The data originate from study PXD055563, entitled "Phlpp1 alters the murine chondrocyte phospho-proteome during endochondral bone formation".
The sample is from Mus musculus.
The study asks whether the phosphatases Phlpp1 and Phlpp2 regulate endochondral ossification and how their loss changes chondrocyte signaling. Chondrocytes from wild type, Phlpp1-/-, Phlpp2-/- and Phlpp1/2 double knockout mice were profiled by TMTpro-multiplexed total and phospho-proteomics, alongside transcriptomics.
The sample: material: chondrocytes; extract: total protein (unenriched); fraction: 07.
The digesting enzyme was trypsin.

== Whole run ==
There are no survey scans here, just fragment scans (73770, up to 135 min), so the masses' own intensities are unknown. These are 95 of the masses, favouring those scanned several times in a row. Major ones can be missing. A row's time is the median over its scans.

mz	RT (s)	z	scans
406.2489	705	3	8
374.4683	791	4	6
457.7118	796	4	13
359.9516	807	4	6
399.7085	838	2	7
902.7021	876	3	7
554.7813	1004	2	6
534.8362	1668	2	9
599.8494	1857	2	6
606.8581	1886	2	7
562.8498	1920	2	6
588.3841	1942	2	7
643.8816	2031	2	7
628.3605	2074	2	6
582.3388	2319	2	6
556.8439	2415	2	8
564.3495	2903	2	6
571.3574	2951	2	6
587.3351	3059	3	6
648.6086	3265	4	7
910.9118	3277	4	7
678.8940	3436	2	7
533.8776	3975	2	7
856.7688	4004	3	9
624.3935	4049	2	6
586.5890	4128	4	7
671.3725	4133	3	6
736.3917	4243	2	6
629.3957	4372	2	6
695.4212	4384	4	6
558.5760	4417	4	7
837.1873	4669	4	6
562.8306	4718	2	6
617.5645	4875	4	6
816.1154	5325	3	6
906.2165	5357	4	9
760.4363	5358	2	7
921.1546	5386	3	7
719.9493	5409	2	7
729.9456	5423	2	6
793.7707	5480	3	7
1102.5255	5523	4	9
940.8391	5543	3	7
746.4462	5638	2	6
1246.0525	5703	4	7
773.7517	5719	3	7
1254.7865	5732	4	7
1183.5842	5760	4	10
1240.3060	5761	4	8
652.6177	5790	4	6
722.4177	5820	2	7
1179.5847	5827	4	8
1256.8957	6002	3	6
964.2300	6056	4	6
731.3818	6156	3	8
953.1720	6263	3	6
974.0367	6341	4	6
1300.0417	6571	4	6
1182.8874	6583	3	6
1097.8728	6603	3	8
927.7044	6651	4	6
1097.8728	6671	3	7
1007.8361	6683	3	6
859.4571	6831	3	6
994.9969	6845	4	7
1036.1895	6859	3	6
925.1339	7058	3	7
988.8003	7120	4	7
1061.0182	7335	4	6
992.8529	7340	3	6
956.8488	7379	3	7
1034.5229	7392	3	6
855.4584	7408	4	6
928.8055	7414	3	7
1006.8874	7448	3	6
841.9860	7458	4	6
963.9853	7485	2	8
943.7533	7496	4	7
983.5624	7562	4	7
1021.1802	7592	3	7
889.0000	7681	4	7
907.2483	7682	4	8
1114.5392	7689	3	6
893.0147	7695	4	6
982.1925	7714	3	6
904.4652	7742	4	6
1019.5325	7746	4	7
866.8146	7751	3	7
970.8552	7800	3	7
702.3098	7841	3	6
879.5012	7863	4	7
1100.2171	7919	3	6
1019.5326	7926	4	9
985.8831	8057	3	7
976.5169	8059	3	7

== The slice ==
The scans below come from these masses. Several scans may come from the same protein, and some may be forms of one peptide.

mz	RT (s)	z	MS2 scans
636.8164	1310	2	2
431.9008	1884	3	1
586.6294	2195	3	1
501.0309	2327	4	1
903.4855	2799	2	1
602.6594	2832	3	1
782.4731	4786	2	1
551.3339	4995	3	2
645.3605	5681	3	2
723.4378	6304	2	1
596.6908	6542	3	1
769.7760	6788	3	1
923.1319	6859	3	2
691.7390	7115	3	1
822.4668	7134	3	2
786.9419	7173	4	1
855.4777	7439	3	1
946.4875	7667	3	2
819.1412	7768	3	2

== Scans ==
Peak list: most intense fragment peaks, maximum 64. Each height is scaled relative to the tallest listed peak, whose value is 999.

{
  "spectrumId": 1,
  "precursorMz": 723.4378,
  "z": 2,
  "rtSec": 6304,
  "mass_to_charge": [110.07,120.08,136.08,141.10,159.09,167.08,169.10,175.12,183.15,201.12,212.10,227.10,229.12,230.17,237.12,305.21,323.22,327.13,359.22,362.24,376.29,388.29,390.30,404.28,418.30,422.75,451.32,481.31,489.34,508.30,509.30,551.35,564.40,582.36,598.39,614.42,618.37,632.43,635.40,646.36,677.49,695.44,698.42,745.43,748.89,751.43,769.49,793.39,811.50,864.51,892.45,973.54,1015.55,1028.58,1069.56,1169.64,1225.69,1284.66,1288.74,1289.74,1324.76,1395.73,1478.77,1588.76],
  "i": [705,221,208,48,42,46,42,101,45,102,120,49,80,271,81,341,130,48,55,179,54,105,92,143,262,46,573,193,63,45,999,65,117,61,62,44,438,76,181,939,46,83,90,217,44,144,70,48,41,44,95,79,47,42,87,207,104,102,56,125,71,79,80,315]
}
Rank 1: [TMTpro]-LAFDIMK[TMTpro] - 0.95
Annotation: [(120.08, "immonium F"), (305.21, "tag ion"), (390.30, "a1"), (418.30, "b1"), (451.32, "y1"), (489.34, "b2"), (582.36, "y2"), (695.44, "y3"), (751.43, "b4"), (864.51, "b5"), (1028.58, "y6")]

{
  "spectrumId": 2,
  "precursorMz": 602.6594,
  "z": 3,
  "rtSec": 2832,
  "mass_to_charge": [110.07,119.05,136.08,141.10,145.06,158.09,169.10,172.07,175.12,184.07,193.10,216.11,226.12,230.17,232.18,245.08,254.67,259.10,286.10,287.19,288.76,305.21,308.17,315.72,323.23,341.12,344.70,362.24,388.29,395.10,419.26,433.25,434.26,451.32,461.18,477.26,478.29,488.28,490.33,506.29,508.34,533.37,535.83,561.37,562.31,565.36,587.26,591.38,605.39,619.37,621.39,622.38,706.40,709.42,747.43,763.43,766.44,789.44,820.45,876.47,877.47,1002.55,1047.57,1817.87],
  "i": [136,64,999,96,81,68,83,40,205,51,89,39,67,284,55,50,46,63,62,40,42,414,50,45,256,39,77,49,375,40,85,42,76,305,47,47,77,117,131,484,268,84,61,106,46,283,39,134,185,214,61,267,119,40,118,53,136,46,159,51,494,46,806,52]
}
Rank 1: [TMTpro]-GGSISGGGYGSGGGK[TMTpro] - 0.99
Annotation: [(136.08, "immonium Y"), (145.06, "int(GS)"), (172.07, "int(GGG)"), (254.67, "y2²⁺"), (259.10, "int(SGGG)"), (305.21, "tag ion"), (362.24, "b1"), (419.26, "b2"), (451.32, "y1"), (478.29, "a3"), (488.28, "b3-H2O"), (490.33, "y2-H2O"), (506.29, "b3"), (508.34, "y2"), (565.36, "y3"), (591.38, "a4"), (619.37, "b4"), (622.38, "y4"), (706.40, "b5"), (709.42, "y5"), (763.43, "b6"), (766.44, "y6"), (820.45, "b7"), (877.47, "b8")]

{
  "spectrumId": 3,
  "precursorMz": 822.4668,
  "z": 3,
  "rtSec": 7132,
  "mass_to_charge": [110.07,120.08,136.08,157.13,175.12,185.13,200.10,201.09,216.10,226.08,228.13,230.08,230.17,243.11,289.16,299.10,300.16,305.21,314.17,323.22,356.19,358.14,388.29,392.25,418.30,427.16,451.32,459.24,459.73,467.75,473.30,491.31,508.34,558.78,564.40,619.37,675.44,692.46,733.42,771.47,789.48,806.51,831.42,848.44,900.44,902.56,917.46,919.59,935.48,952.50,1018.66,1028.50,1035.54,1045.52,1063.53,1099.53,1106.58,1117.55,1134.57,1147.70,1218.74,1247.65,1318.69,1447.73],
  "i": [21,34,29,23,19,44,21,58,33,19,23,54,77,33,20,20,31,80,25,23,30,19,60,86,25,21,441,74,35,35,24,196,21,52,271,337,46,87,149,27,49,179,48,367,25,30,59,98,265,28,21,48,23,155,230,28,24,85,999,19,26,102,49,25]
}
Rank 1: [TMTpro]-SVQNDSQALAEVLNQLK[TMTpro] - 0.99
Annotation: [(157.13, "int(AL-CO)"), (185.13, "int(AL)"), (200.10, "int(QA)"), (201.09, "int(AE)"), (216.10, "int(SQ)"), (228.13, "int(VQ)"), (230.08, "int(ND)"), (243.11, "int(QN)"), (300.16, "int(AEV)"), (305.21, "tag ion"), (314.17, "int(LAE)"), (356.19, "int(LNQ)"), (358.14, "int(QND)"), (392.25, "b1"), (451.32, "y1"), (473.30, "b2-H2O"), (491.31, "b2"), (564.40, "y2"), (619.37, "b3"), (675.44, "y3-NH3"), (692.46, "y3"), (733.42, "b4"), (789.48, "y4-NH3"), (806.51, "y4"), (831.42, "b5-NH3"), (848.44, "b5"), (902.56, "y5-NH3"), (917.46, "b6-H2O"), (919.59, "y5"), (935.48, "b6"), (1018.66, "y6"), (1035.54, "a7"), (1045.52, "b7-H2O"), (1063.53, "b7"), (1106.58, "a8"), (1117.55, "b8-NH3"), (1134.57, "b8"), (1147.70, "y7"), (1218.74, "y8"), (1247.65, "b9"), (1318.69, "b10"), (1447.73, "b11")]

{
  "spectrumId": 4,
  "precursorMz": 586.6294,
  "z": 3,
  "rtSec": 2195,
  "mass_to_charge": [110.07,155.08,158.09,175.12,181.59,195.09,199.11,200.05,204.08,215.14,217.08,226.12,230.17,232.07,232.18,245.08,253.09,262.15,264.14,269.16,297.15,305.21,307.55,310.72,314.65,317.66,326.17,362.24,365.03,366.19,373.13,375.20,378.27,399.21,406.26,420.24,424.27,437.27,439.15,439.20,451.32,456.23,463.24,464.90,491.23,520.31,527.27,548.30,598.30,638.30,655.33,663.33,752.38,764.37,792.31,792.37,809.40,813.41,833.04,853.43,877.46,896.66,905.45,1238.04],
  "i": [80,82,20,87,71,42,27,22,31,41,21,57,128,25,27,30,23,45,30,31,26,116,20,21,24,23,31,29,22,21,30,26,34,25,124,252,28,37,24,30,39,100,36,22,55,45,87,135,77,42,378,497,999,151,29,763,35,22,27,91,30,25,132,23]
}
Rank 1: [TMTpro]-DQDELTPGAAGHSR - 0.99
Annotation: [(110.07, "immonium H"), (155.08, "int(PG)"), (158.09, "y1-NH3"), (175.12, "y1"), (195.09, "int(GH)"), (199.11, "int(TP)"), (215.14, "int(LT)"), (217.08, "int(DE-CO)"), (226.12, "int(PGA)"), (245.08, "int(DE)"), (262.15, "y2"), (264.14, "y5²⁺"), (297.15, "int(PGAA)"), (305.21, "tag ion"), (373.13, "int(QDE)"), (399.21, "y3"), (420.24, "b1"), (439.20, "y4-NH3"), (456.23, "y4"), (491.23, "int(PGAAGH)"), (520.31, "a2"), (527.27, "y5"), (548.30, "b2"), (598.30, "y6"), (638.30, "y7-NH3"), (655.33, "y7"), (663.33, "b3"), (752.38, "y8"), (764.37, "a4"), (792.37, "b4"), (853.43, "y9"), (877.46, "a5"), (905.45, "b5")]

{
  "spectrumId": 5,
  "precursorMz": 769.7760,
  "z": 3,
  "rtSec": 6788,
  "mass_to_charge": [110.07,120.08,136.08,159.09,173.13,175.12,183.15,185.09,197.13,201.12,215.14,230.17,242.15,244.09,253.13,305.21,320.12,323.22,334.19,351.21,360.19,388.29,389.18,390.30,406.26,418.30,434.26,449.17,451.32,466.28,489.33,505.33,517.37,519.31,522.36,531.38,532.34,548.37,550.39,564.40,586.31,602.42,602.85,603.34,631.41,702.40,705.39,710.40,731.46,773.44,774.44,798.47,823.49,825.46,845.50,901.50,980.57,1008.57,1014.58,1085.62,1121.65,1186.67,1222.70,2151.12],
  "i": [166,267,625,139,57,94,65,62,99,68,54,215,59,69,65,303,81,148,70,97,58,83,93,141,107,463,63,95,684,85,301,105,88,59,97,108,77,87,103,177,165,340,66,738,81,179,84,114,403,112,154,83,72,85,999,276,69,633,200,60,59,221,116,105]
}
Rank 1: [TMTpro]-LALENYITALQAVPPRPH - 0.99
Annotation: [(110.07, "immonium H"), (136.08, "immonium Y"), (197.13, "int(VP)"), (215.14, "int(IT)"), (242.15, "int(LQ)"), (244.09, "int(EN)"), (253.13, "y2"), (305.21, "tag ion"), (351.21, "int(PPR)"), (390.30, "a1"), (418.30, "b1"), (489.33, "b2"), (586.31, "y5-NH3"), (602.42, "b3"), (603.34, "y5"), (702.40, "y6"), (731.46, "b4"), (773.44, "y7"), (845.50, "b5"), (901.50, "y8"), (980.57, "a6"), (1008.57, "b6"), (1014.58, "y9"), (1085.62, "y10"), (1121.65, "b7"), (1186.67, "y11"), (1222.70, "b8")]

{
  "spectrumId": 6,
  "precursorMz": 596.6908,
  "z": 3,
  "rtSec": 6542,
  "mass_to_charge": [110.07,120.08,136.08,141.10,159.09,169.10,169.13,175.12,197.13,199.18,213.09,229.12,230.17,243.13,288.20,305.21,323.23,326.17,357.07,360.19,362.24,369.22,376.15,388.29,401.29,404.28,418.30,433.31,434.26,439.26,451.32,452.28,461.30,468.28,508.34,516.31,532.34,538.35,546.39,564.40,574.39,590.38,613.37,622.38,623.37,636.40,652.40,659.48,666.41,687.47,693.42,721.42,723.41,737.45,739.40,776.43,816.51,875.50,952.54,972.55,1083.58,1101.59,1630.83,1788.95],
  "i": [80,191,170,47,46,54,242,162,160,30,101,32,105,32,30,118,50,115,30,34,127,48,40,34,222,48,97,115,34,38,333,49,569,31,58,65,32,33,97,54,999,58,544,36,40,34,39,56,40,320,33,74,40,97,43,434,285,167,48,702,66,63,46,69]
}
Rank 1: [TMTpro]-GVLIEPVYPDIIR - 0.99
Annotation: [(136.08, "immonium Y"), (169.13, "int(PV-CO)"), (175.12, "y1"), (197.13, "int(PV)"), (213.09, "int(PD)"), (229.12, "int(DI)"), (243.13, "int(IE)"), (288.20, "y2"), (305.21, "tag ion"), (326.17, "int(EPV)"), (360.19, "int(PVY)"), (362.24, "b1"), (376.15, "int(YPD)"), (401.29, "y3"), (433.31, "a2"), (439.26, "int(IEPV)"), (461.30, "b2"), (516.31, "y4"), (546.39, "a3"), (574.39, "b3"), (613.37, "y5"), (659.48, "a4"), (687.47, "b4"), (776.43, "y6"), (816.51, "b5"), (875.50, "y7"), (972.55, "y8"), (1083.58, "y9-H2O"), (1101.59, "y9")]

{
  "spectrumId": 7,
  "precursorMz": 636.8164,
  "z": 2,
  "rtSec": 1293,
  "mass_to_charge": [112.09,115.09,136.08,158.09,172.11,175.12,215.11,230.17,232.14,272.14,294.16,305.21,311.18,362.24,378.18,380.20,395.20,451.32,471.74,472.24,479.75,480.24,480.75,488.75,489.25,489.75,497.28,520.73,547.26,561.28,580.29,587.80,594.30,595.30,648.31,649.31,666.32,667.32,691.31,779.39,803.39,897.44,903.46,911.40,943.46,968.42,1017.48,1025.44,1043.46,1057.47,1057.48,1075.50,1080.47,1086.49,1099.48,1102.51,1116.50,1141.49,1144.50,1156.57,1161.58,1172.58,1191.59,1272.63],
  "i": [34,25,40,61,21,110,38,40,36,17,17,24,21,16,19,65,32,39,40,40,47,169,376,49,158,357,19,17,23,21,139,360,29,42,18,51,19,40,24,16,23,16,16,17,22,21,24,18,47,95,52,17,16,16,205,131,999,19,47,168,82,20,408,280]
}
Rank 1: [TMTpro]-GGYGSGGGSGGR - 0.85 / none of these - 0.15
Annotation: [(112.09, "immonium R-NH3"), (136.08, "immonium Y"), (158.09, "y1-NH3"), (175.12, "y1"), (215.11, "y2-NH3"), (232.14, "y2"), (272.14, "y3-NH3"), (305.21, "tag ion"), (362.24, "b1"), (547.26, "y7"), (691.31, "y9"), (897.44, "b8"), (911.40, "y11"), (1272.63, "precursor")]

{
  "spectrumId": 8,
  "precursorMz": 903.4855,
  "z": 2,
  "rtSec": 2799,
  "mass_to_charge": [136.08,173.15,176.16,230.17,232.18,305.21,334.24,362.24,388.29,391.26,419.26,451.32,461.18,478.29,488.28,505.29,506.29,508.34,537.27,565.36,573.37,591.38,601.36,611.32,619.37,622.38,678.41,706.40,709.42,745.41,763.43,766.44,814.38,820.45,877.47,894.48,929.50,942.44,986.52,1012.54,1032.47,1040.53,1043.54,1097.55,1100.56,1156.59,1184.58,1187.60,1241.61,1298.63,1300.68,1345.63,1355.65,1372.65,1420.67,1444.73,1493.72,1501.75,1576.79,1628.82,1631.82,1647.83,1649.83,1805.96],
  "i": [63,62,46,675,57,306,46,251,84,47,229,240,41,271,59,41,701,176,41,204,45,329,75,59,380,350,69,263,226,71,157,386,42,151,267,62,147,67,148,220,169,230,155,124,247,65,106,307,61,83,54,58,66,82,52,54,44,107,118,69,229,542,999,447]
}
Same neutral mass as scan 2, at another charge. The peaks in common include that scan's b7, b8, y1, y2, y3, y4, y5 and y6.
Rank 1: [TMTpro]-GGSISGGGYGSGGGK[TMTpro] - 0.99
Annotation: [(136.08, "immonium Y"), (305.21, "tag ion"), (334.24, "a1"), (362.24, "b1"), (391.26, "a2"), (419.26, "b2"), (451.32, "y1"), (478.29, "a3"), (488.28, "b3-H2O"), (506.29, "b3"), (508.34, "y2"), (565.36, "y3"), (591.38, "a4"), (601.36, "b4-H2O"), (619.37, "b4"), (622.38, "y4"), (678.41, "a5"), (706.40, "b5"), (709.42, "y5"), (745.41, "b6-H2O"), (763.43, "b6"), (766.44, "y6"), (820.45, "b7"), (877.47, "b8"), (894.48, "precursor-H2O²⁺"), (929.50, "y7"), (986.52, "y8"), (1012.54, "a9"), (1040.53, "b9"), (1043.54, "y9"), (1097.55, "b10"), (1100.56, "y10"), (1156.59, "a11"), (1184.58, "b11"), (1187.60, "y11"), (1241.61, "b12"), (1298.63, "b13"), (1300.68, "y12"), (1355.65, "b14"), (1444.73, "y14"), (1805.96, "precursor")]

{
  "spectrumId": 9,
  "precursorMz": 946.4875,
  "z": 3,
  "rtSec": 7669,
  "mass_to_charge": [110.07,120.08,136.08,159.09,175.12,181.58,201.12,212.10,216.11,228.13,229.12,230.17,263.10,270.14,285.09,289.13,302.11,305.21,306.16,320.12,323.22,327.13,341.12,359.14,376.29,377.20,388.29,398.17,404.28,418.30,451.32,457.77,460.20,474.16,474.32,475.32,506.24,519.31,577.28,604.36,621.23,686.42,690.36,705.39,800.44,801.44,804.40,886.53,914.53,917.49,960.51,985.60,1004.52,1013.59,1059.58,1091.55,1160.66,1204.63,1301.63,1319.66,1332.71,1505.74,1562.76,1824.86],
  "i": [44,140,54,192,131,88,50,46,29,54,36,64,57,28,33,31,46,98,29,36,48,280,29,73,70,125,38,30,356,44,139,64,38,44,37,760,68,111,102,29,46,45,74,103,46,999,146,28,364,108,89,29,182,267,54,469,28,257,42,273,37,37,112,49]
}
Rank 1: [TMTpro]-VAPNDLVFDGWDISSLNLAEAMR - 0.99
Annotation: [(120.08, "immonium F"), (159.09, "immonium W"), (175.12, "y1"), (201.12, "int(IS)"), (212.10, "int(PN)"), (228.13, "int(LN)"), (229.12, "int(DL)"), (263.10, "int(FD)"), (289.13, "y2-NH3"), (302.11, "int(WD)"), (305.21, "tag ion"), (306.16, "y2"), (320.12, "int(FDG)"), (327.13, "int(PND)"), (359.14, "int(DGW)"), (376.29, "a1"), (377.20, "y3"), (398.17, "int(APND)"), (404.28, "b1"), (474.16, "int(DGWD)"), (475.32, "b2"), (506.24, "y4"), (577.28, "y5"), (686.42, "b4"), (690.36, "y6"), (801.44, "b5"), (804.40, "y7"), (886.53, "a6"), (914.53, "b6"), (917.49, "y8"), (985.60, "a7"), (1004.52, "y9"), (1013.59, "b7"), (1091.55, "y10"), (1160.66, "b8"), (1204.63, "y11"), (1319.66, "y12"), (1332.71, "b10"), (1505.74, "y13"), (1562.76, "y14"), (1824.86, "y16")]

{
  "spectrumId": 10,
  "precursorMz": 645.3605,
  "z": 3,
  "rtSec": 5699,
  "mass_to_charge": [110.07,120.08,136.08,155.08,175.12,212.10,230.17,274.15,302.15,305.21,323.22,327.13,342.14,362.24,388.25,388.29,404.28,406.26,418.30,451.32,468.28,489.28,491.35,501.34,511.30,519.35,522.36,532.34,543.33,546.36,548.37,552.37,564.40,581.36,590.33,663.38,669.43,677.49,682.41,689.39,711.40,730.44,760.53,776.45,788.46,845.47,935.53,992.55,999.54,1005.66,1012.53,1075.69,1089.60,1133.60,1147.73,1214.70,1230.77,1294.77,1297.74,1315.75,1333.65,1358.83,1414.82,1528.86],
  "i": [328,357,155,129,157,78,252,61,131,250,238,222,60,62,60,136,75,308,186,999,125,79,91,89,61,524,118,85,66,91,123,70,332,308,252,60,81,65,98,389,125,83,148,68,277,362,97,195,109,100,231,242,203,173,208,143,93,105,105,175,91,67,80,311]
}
Rank 1: [TMTpro]-TIPNDPGFVVTLSNR - 0.99
Annotation: [(120.08, "immonium F"), (175.12, "y1"), (302.15, "int(PGF)"), (305.21, "tag ion"), (327.13, "int(PND)"), (406.26, "b1"), (489.28, "y4"), (491.35, "a2"), (501.34, "b2-H2O"), (519.35, "b2"), (590.33, "y5"), (689.39, "y6"), (730.44, "b4"), (788.46, "y7"), (845.47, "b5"), (935.53, "y8"), (992.55, "y9"), (999.54, "b7"), (1089.60, "y10")]

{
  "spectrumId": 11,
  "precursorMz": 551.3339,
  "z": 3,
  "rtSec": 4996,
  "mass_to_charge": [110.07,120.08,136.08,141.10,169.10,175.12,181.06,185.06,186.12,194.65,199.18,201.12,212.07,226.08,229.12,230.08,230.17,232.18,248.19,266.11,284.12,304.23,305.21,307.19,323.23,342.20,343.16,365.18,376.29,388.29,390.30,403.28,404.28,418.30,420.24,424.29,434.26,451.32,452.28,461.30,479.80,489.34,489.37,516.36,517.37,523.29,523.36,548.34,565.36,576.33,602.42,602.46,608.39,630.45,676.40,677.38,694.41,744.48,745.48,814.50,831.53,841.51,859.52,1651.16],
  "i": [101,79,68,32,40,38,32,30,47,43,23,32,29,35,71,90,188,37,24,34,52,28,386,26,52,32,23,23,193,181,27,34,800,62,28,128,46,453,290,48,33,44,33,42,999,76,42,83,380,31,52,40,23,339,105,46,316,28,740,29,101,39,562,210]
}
Rank 1: [TMTpro]-VLLDNVENK[TMTpro] - 0.99
Annotation: [(201.12, "int(LD-CO)"), (229.12, "int(LD)"), (230.08, "int(DN)"), (305.21, "tag ion"), (342.20, "int(LLD)"), (343.16, "int(LDN)"), (376.29, "a1"), (404.28, "b1"), (451.32, "y1"), (489.37, "a2"), (517.37, "b2"), (548.34, "y2-NH3"), (565.36, "y2"), (602.46, "a3"), (630.45, "b3"), (676.40, "y3-H2O"), (677.38, "y3-NH3"), (694.41, "y3"), (745.48, "b4"), (831.53, "a5"), (841.51, "b5-H2O"), (859.52, "b5")]

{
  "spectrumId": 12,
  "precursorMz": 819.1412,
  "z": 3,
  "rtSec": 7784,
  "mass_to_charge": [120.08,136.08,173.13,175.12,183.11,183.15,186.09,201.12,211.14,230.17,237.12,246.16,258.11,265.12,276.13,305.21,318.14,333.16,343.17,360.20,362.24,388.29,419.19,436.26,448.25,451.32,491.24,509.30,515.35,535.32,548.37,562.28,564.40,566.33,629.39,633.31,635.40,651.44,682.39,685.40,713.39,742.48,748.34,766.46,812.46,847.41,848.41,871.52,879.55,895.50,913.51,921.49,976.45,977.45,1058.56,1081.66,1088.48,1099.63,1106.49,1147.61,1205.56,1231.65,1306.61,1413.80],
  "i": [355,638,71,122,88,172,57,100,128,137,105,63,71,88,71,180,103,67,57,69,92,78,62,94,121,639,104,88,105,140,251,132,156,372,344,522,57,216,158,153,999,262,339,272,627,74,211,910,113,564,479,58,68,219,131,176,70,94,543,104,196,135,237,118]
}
Rank 1: [TMTpro]-PINLEPIFQGYIDSLK[TMTpro] - 0.99
Annotation: [(120.08, "immonium F"), (136.08, "immonium Y"), (305.21, "tag ion"), (333.16, "int(FQG)"), (451.32, "y1"), (515.35, "b2"), (564.40, "y2"), (629.39, "b3"), (651.44, "y3"), (742.48, "b4"), (766.46, "y4"), (871.52, "b5"), (879.55, "y5"), (1081.66, "b7"), (1099.63, "y7"), (1413.80, "b10")]

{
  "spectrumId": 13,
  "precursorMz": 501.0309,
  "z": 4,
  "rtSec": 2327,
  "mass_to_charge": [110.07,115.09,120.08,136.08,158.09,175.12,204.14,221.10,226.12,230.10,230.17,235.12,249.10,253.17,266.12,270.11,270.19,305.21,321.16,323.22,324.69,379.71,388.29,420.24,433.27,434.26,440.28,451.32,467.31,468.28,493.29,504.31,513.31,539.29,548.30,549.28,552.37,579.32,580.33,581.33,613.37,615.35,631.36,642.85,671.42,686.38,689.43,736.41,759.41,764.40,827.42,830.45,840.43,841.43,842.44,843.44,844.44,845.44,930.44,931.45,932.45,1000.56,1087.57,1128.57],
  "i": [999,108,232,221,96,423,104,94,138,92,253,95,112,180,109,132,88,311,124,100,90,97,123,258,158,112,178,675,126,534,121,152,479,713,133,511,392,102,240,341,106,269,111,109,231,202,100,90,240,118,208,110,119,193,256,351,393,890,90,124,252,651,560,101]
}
Rank 1: [TMTpro]-EDIRPGDPQHTK[TMTpro] - 0.99
Annotation: [(110.07, "immonium H"), (270.11, "int(PGD)"), (305.21, "tag ion"), (434.26, "b1"), (451.32, "y1"), (549.28, "b2"), (552.37, "y2"), (671.42, "y3-H2O"), (689.43, "y3"), (1087.57, "b7")]

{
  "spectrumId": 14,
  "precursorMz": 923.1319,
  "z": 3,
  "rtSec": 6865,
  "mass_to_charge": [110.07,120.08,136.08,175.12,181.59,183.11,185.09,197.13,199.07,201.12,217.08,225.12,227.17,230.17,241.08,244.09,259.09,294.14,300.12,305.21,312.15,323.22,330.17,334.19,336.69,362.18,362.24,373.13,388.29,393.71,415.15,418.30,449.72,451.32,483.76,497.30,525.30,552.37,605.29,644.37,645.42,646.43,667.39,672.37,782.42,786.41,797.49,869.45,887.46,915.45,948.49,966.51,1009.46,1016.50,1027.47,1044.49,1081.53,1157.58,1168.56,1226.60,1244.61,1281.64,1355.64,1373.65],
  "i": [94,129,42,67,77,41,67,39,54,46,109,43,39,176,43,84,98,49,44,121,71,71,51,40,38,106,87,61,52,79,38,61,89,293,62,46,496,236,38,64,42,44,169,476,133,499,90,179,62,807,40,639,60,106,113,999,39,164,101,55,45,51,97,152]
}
Rank 1: [TMTpro]-GYFNEELSEILSDPSDDTK[TMTpro] - 0.99
Annotation: [(120.08, "immonium F"), (136.08, "immonium Y"), (183.11, "int(LS-H2O)"), (185.09, "int(PS)"), (199.07, "int(SE-H2O)"), (201.12, "int(LS)"), (217.08, "int(SE)"), (227.17, "int(IL)"), (241.08, "int(EE-H2O)"), (244.09, "int(NE)"), (259.09, "int(EE)"), (300.12, "int(SDP)"), (305.21, "tag ion"), (312.15, "int(ELS-H2O)"), (330.17, "int(ELS)"), (362.24, "b1"), (373.13, "int(NEE)"), (415.15, "int(DPSD)"), (451.32, "y1"), (483.76, "y6²⁺"), (497.30, "a2"), (525.30, "b2"), (552.37, "y2"), (644.37, "a3"), (667.39, "y3"), (672.37, "b3"), (782.42, "y4"), (786.41, "b4"), (869.45, "y5"), (887.46, "a5"), (915.45, "b5"), (948.49, "y6-H2O"), (966.51, "y6"), (1016.50, "a6"), (1027.47, "b6-NH3"), (1044.49, "b6"), (1081.53, "y7"), (1157.58, "b7"), (1168.56, "y8"), (1226.60, "b8-H2O"), (1244.61, "b8"), (1281.64, "y9"), (1355.64, "b9-H2O"), (1373.65, "b9")]

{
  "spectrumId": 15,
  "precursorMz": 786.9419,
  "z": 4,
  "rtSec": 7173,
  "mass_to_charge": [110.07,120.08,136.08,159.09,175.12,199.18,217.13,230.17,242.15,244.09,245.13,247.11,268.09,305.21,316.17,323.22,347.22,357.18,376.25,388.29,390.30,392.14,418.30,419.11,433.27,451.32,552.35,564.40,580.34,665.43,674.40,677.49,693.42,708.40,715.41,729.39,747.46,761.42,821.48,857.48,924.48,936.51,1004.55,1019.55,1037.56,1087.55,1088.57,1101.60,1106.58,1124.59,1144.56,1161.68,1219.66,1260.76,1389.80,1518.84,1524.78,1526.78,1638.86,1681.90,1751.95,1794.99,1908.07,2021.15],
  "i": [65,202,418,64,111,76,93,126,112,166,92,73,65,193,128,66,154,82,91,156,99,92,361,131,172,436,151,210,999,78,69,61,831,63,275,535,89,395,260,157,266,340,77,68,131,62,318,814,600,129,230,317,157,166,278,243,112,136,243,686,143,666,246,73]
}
Rank 1: [TMTpro]-AGFIQDTSLILYEEVK[TMTpro]PNLTER - 0.99
Annotation: [(120.08, "immonium F"), (136.08, "immonium Y"), (175.12, "y1"), (242.15, "int(IQ)"), (244.09, "int(QD)"), (305.21, "tag ion"), (357.18, "int(IQD)"), (376.25, "b1"), (433.27, "b2"), (552.35, "a3"), (580.34, "b3"), (665.43, "a4"), (693.42, "b4"), (729.39, "y6"), (821.48, "b5"), (936.51, "b6"), (1019.55, "b7-H2O"), (1037.56, "b7"), (1106.58, "b8-H2O"), (1124.59, "b8"), (1161.68, "y7"), (1219.66, "b9-H2O"), (1260.76, "y8"), (1389.80, "y9"), (1518.84, "y10"), (1681.90, "y11"), (1794.99, "y12"), (1908.07, "y13"), (2021.15, "y14")]

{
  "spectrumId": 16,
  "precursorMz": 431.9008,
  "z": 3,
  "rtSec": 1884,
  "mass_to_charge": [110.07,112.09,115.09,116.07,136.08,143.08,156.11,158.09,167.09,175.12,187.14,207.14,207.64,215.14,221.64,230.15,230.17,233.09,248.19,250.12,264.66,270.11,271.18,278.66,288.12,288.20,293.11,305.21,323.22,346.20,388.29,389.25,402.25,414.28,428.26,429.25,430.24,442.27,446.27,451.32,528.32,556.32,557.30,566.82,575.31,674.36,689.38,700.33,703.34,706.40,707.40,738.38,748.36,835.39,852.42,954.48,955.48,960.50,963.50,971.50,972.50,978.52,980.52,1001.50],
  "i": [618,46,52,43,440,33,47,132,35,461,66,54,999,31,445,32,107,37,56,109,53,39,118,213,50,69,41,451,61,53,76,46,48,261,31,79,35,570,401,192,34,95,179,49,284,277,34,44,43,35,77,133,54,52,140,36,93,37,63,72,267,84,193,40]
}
Rank 1: [TMTpro]-HNYEGTLR - 0.99
Annotation: [(110.07, "immonium H"), (112.09, "immonium R-NH3"), (136.08, "immonium Y"), (158.09, "y1-NH3"), (175.12, "y1"), (187.14, "int(TL-CO)"), (215.14, "int(TL)"), (221.64, "b1²⁺"), (270.11, "int(EGT-H2O)"), (271.18, "y2-NH3"), (278.66, "b2²⁺"), (288.12, "int(EGT)"), (288.20, "y2"), (293.11, "int(YE)"), (305.21, "tag ion"), (389.25, "y3"), (414.28, "a1"), (428.26, "y4-H2O"), (429.25, "y4-NH3"), (442.27, "b1"), (446.27, "y4"), (528.32, "a2"), (556.32, "b2"), (557.30, "y5-H2O"), (575.31, "y5"), (738.38, "y6"), (835.39, "y7-NH3"), (852.42, "y7")]

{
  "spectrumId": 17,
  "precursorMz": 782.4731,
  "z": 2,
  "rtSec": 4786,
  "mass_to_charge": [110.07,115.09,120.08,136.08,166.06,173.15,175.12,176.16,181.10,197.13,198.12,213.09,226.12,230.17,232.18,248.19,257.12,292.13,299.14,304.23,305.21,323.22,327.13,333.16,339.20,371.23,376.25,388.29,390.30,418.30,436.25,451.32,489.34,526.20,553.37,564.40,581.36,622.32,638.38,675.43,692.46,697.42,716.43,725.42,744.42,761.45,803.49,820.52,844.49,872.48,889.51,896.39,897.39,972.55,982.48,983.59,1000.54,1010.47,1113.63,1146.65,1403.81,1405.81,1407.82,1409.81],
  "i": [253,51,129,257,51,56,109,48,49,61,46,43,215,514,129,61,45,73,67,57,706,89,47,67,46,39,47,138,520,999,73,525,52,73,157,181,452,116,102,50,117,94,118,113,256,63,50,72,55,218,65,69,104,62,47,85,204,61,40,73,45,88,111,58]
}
Rank 1: [TMTpro]-LYYQQLK[TMTpro] - 0.99
Annotation: [(136.08, "immonium Y"), (257.12, "int(QQ)"), (292.13, "int(YQ)"), (299.14, "int(YY-CO)"), (305.21, "tag ion"), (327.13, "int(YY)"), (390.30, "a1"), (418.30, "b1"), (451.32, "y1"), (553.37, "a2"), (564.40, "y2"), (581.36, "b2"), (675.43, "y3-NH3"), (692.46, "y3"), (716.43, "a3"), (744.42, "b3"), (803.49, "y4-NH3"), (820.52, "y4"), (844.49, "a4"), (872.48, "b4"), (972.55, "a5"), (983.59, "y5"), (1000.54, "b5"), (1113.63, "b6"), (1146.65, "y6")]

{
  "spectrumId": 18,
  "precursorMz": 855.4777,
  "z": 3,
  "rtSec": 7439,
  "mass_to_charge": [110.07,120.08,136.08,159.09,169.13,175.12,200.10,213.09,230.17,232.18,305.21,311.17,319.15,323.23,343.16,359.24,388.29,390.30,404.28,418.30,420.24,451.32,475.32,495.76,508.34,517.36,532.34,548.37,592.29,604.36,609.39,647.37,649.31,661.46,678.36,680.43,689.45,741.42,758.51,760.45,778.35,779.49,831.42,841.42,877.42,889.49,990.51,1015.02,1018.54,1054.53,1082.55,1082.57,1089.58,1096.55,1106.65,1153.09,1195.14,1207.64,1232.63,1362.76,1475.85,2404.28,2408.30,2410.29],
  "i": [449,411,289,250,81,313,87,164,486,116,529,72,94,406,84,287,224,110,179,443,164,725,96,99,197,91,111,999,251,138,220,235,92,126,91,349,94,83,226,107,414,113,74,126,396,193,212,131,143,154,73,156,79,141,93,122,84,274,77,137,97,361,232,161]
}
Rank 1: [TMTpro]-LNDLEEALQQAK[TMTpro]EDLAR - 0.99
Annotation: [(175.12, "y1"), (305.21, "tag ion"), (359.24, "y3"), (390.30, "a1"), (418.30, "b1"), (532.34, "b2"), (647.37, "b3"), (760.45, "b4"), (889.49, "b5"), (1018.54, "b6"), (1089.58, "b7"), (1106.65, "y7"), (1362.76, "y9"), (1475.85, "y10")]

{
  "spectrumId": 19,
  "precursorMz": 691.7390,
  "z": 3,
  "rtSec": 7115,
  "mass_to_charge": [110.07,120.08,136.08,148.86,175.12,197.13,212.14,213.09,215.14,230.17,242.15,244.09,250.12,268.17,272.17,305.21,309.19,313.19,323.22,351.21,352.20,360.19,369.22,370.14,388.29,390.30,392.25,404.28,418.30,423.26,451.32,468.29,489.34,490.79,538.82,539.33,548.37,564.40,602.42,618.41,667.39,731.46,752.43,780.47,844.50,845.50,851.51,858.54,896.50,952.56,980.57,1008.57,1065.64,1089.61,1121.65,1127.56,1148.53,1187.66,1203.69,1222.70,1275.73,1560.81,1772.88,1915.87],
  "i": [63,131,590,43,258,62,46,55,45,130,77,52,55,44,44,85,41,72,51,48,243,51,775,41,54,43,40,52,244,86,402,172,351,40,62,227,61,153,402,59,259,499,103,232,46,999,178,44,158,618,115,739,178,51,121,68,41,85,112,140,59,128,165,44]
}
Relative to scan 5, this peptide measures about 234.11 Da lighter. Recurring here: scan 5's b1, b2, b3, b4, b5, b6, b7 and b8. Shifted by that mass: that scan's y5 to 369.22 (y3 here), y6 to 468.29 (y4 here), y7 to 539.33 (y5 here), y8 to 667.39 (y6 here), y9 to 780.47 (y7 here).
Rank 1: [TMTpro]-LALENYITALQAVPPR - 0.99
Annotation: [(136.08, "immonium Y"), (175.12, "y1"), (197.13, "int(VP)"), (215.14, "int(IT)"), (242.15, "int(LQ)"), (244.09, "int(EN)"), (268.17, "int(AVP)"), (272.17, "y2"), (305.21, "tag ion"), (313.19, "int(ALQ)"), (351.21, "y3-H2O"), (352.20, "y3-NH3"), (369.22, "y3"), (390.30, "a1"), (418.30, "b1"), (468.29, "y4"), (489.34, "b2"), (539.33, "y5"), (602.42, "b3"), (667.39, "y6"), (731.46, "b4"), (780.47, "y7"), (845.50, "b5"), (851.51, "y8"), (952.56, "y9"), (980.57, "a6"), (1008.57, "b6"), (1065.64, "y10"), (1121.65, "b7"), (1222.70, "b8"), (1275.73, "b9-H2O")]

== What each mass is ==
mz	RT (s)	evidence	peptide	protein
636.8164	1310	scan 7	[TMTpro]-GGYGSGGGSGGR	KRT2 of Homo sapiens (or a close relative), a contaminant
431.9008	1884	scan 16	[TMTpro]-HNYEGTLR	Usp7
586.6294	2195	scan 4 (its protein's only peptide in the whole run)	[TMTpro]-DQDELTPGAAGHSR	Safb2 (rests on one peptide)
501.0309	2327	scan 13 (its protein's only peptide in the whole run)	[TMTpro]-EDIRPGDPQHTK[TMTpro]	Galnt10 (rests on one peptide)
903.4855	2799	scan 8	[TMTpro]-GGSISGGGYGSGGGK[TMTpro]	KRT2 of Homo sapiens (or a close relative), a contaminant
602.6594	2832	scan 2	[TMTpro]-GGSISGGGYGSGGGK[TMTpro]	KRT2 of Homo sapiens (or a close relative), a contaminant
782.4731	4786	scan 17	[TMTpro]-LYYQQLK[TMTpro]	Usp7
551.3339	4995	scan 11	[TMTpro]-VLLDNVENK[TMTpro]	Usp7
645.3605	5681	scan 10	[TMTpro]-TIPNDPGFVVTLSNR	Usp7
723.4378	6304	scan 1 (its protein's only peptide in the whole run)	[TMTpro]-LAFDIMK[TMTpro]	Smyd3 (rests on one peptide)
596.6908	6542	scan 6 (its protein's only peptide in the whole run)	[TMTpro]-GVLIEPVYPDIIR	Ppp2r5b (rests on one peptide)
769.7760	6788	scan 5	[TMTpro]-LALENYITALQAVPPRPH	App
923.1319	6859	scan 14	[TMTpro]-GYFNEELSEILSDPSDDTK[TMTpro]	Dsp
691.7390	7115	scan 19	[TMTpro]-LALENYITALQAVPPR	App
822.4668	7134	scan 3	[TMTpro]-SVQNDSQALAEVLNQLK[TMTpro]	Dsp
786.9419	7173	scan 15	[TMTpro]-AGFIQDTSLILYEEVK[TMTpro]PNLTER	Usp7
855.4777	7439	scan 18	[TMTpro]-LNDLEEALQQAK[TMTpro]EDLAR	KRT2 of Homo sapiens (or a close relative), a contaminant
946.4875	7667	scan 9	[TMTpro]-VAPNDLVFDGWDISSLNLAEAMR	Isyna1
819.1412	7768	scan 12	[TMTpro]-PINLEPIFQGYIDSLK[TMTpro]	KRT2 of Homo sapiens (or a close relative), a contaminant

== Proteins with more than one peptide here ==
- Scans 2, 7, 8, 12 and 18: 4 peptides of Keratin, type II cytoskeletal 2 epidermal (KRT2, P35908, Homo sapiens), a common contaminant. These scans cover residues 222-237, 442-458, 561-572 and 581-595 of its 639 residues.
- Scans 3 and 14: 2 peptides of Desmoplakin (Dsp, E9Q557). These scans cover residues 723-739 and 2407-2425 of its 2883 residues.
- Scans 5 and 19: 2 peptides of Amyloid-beta precursor protein (App, P12023). These scans cover residues 471-488 of its 770 residues.
- Scans 10, 11, 15, 16 and 17: 5 peptides of Ubiquitin carboxyl-terminal hydrolase 7 (Usp7, Q6A4J8). These scans cover residues 303-311, 725-746, 803-817, 856-863 and 877-883 of its 1103 residues.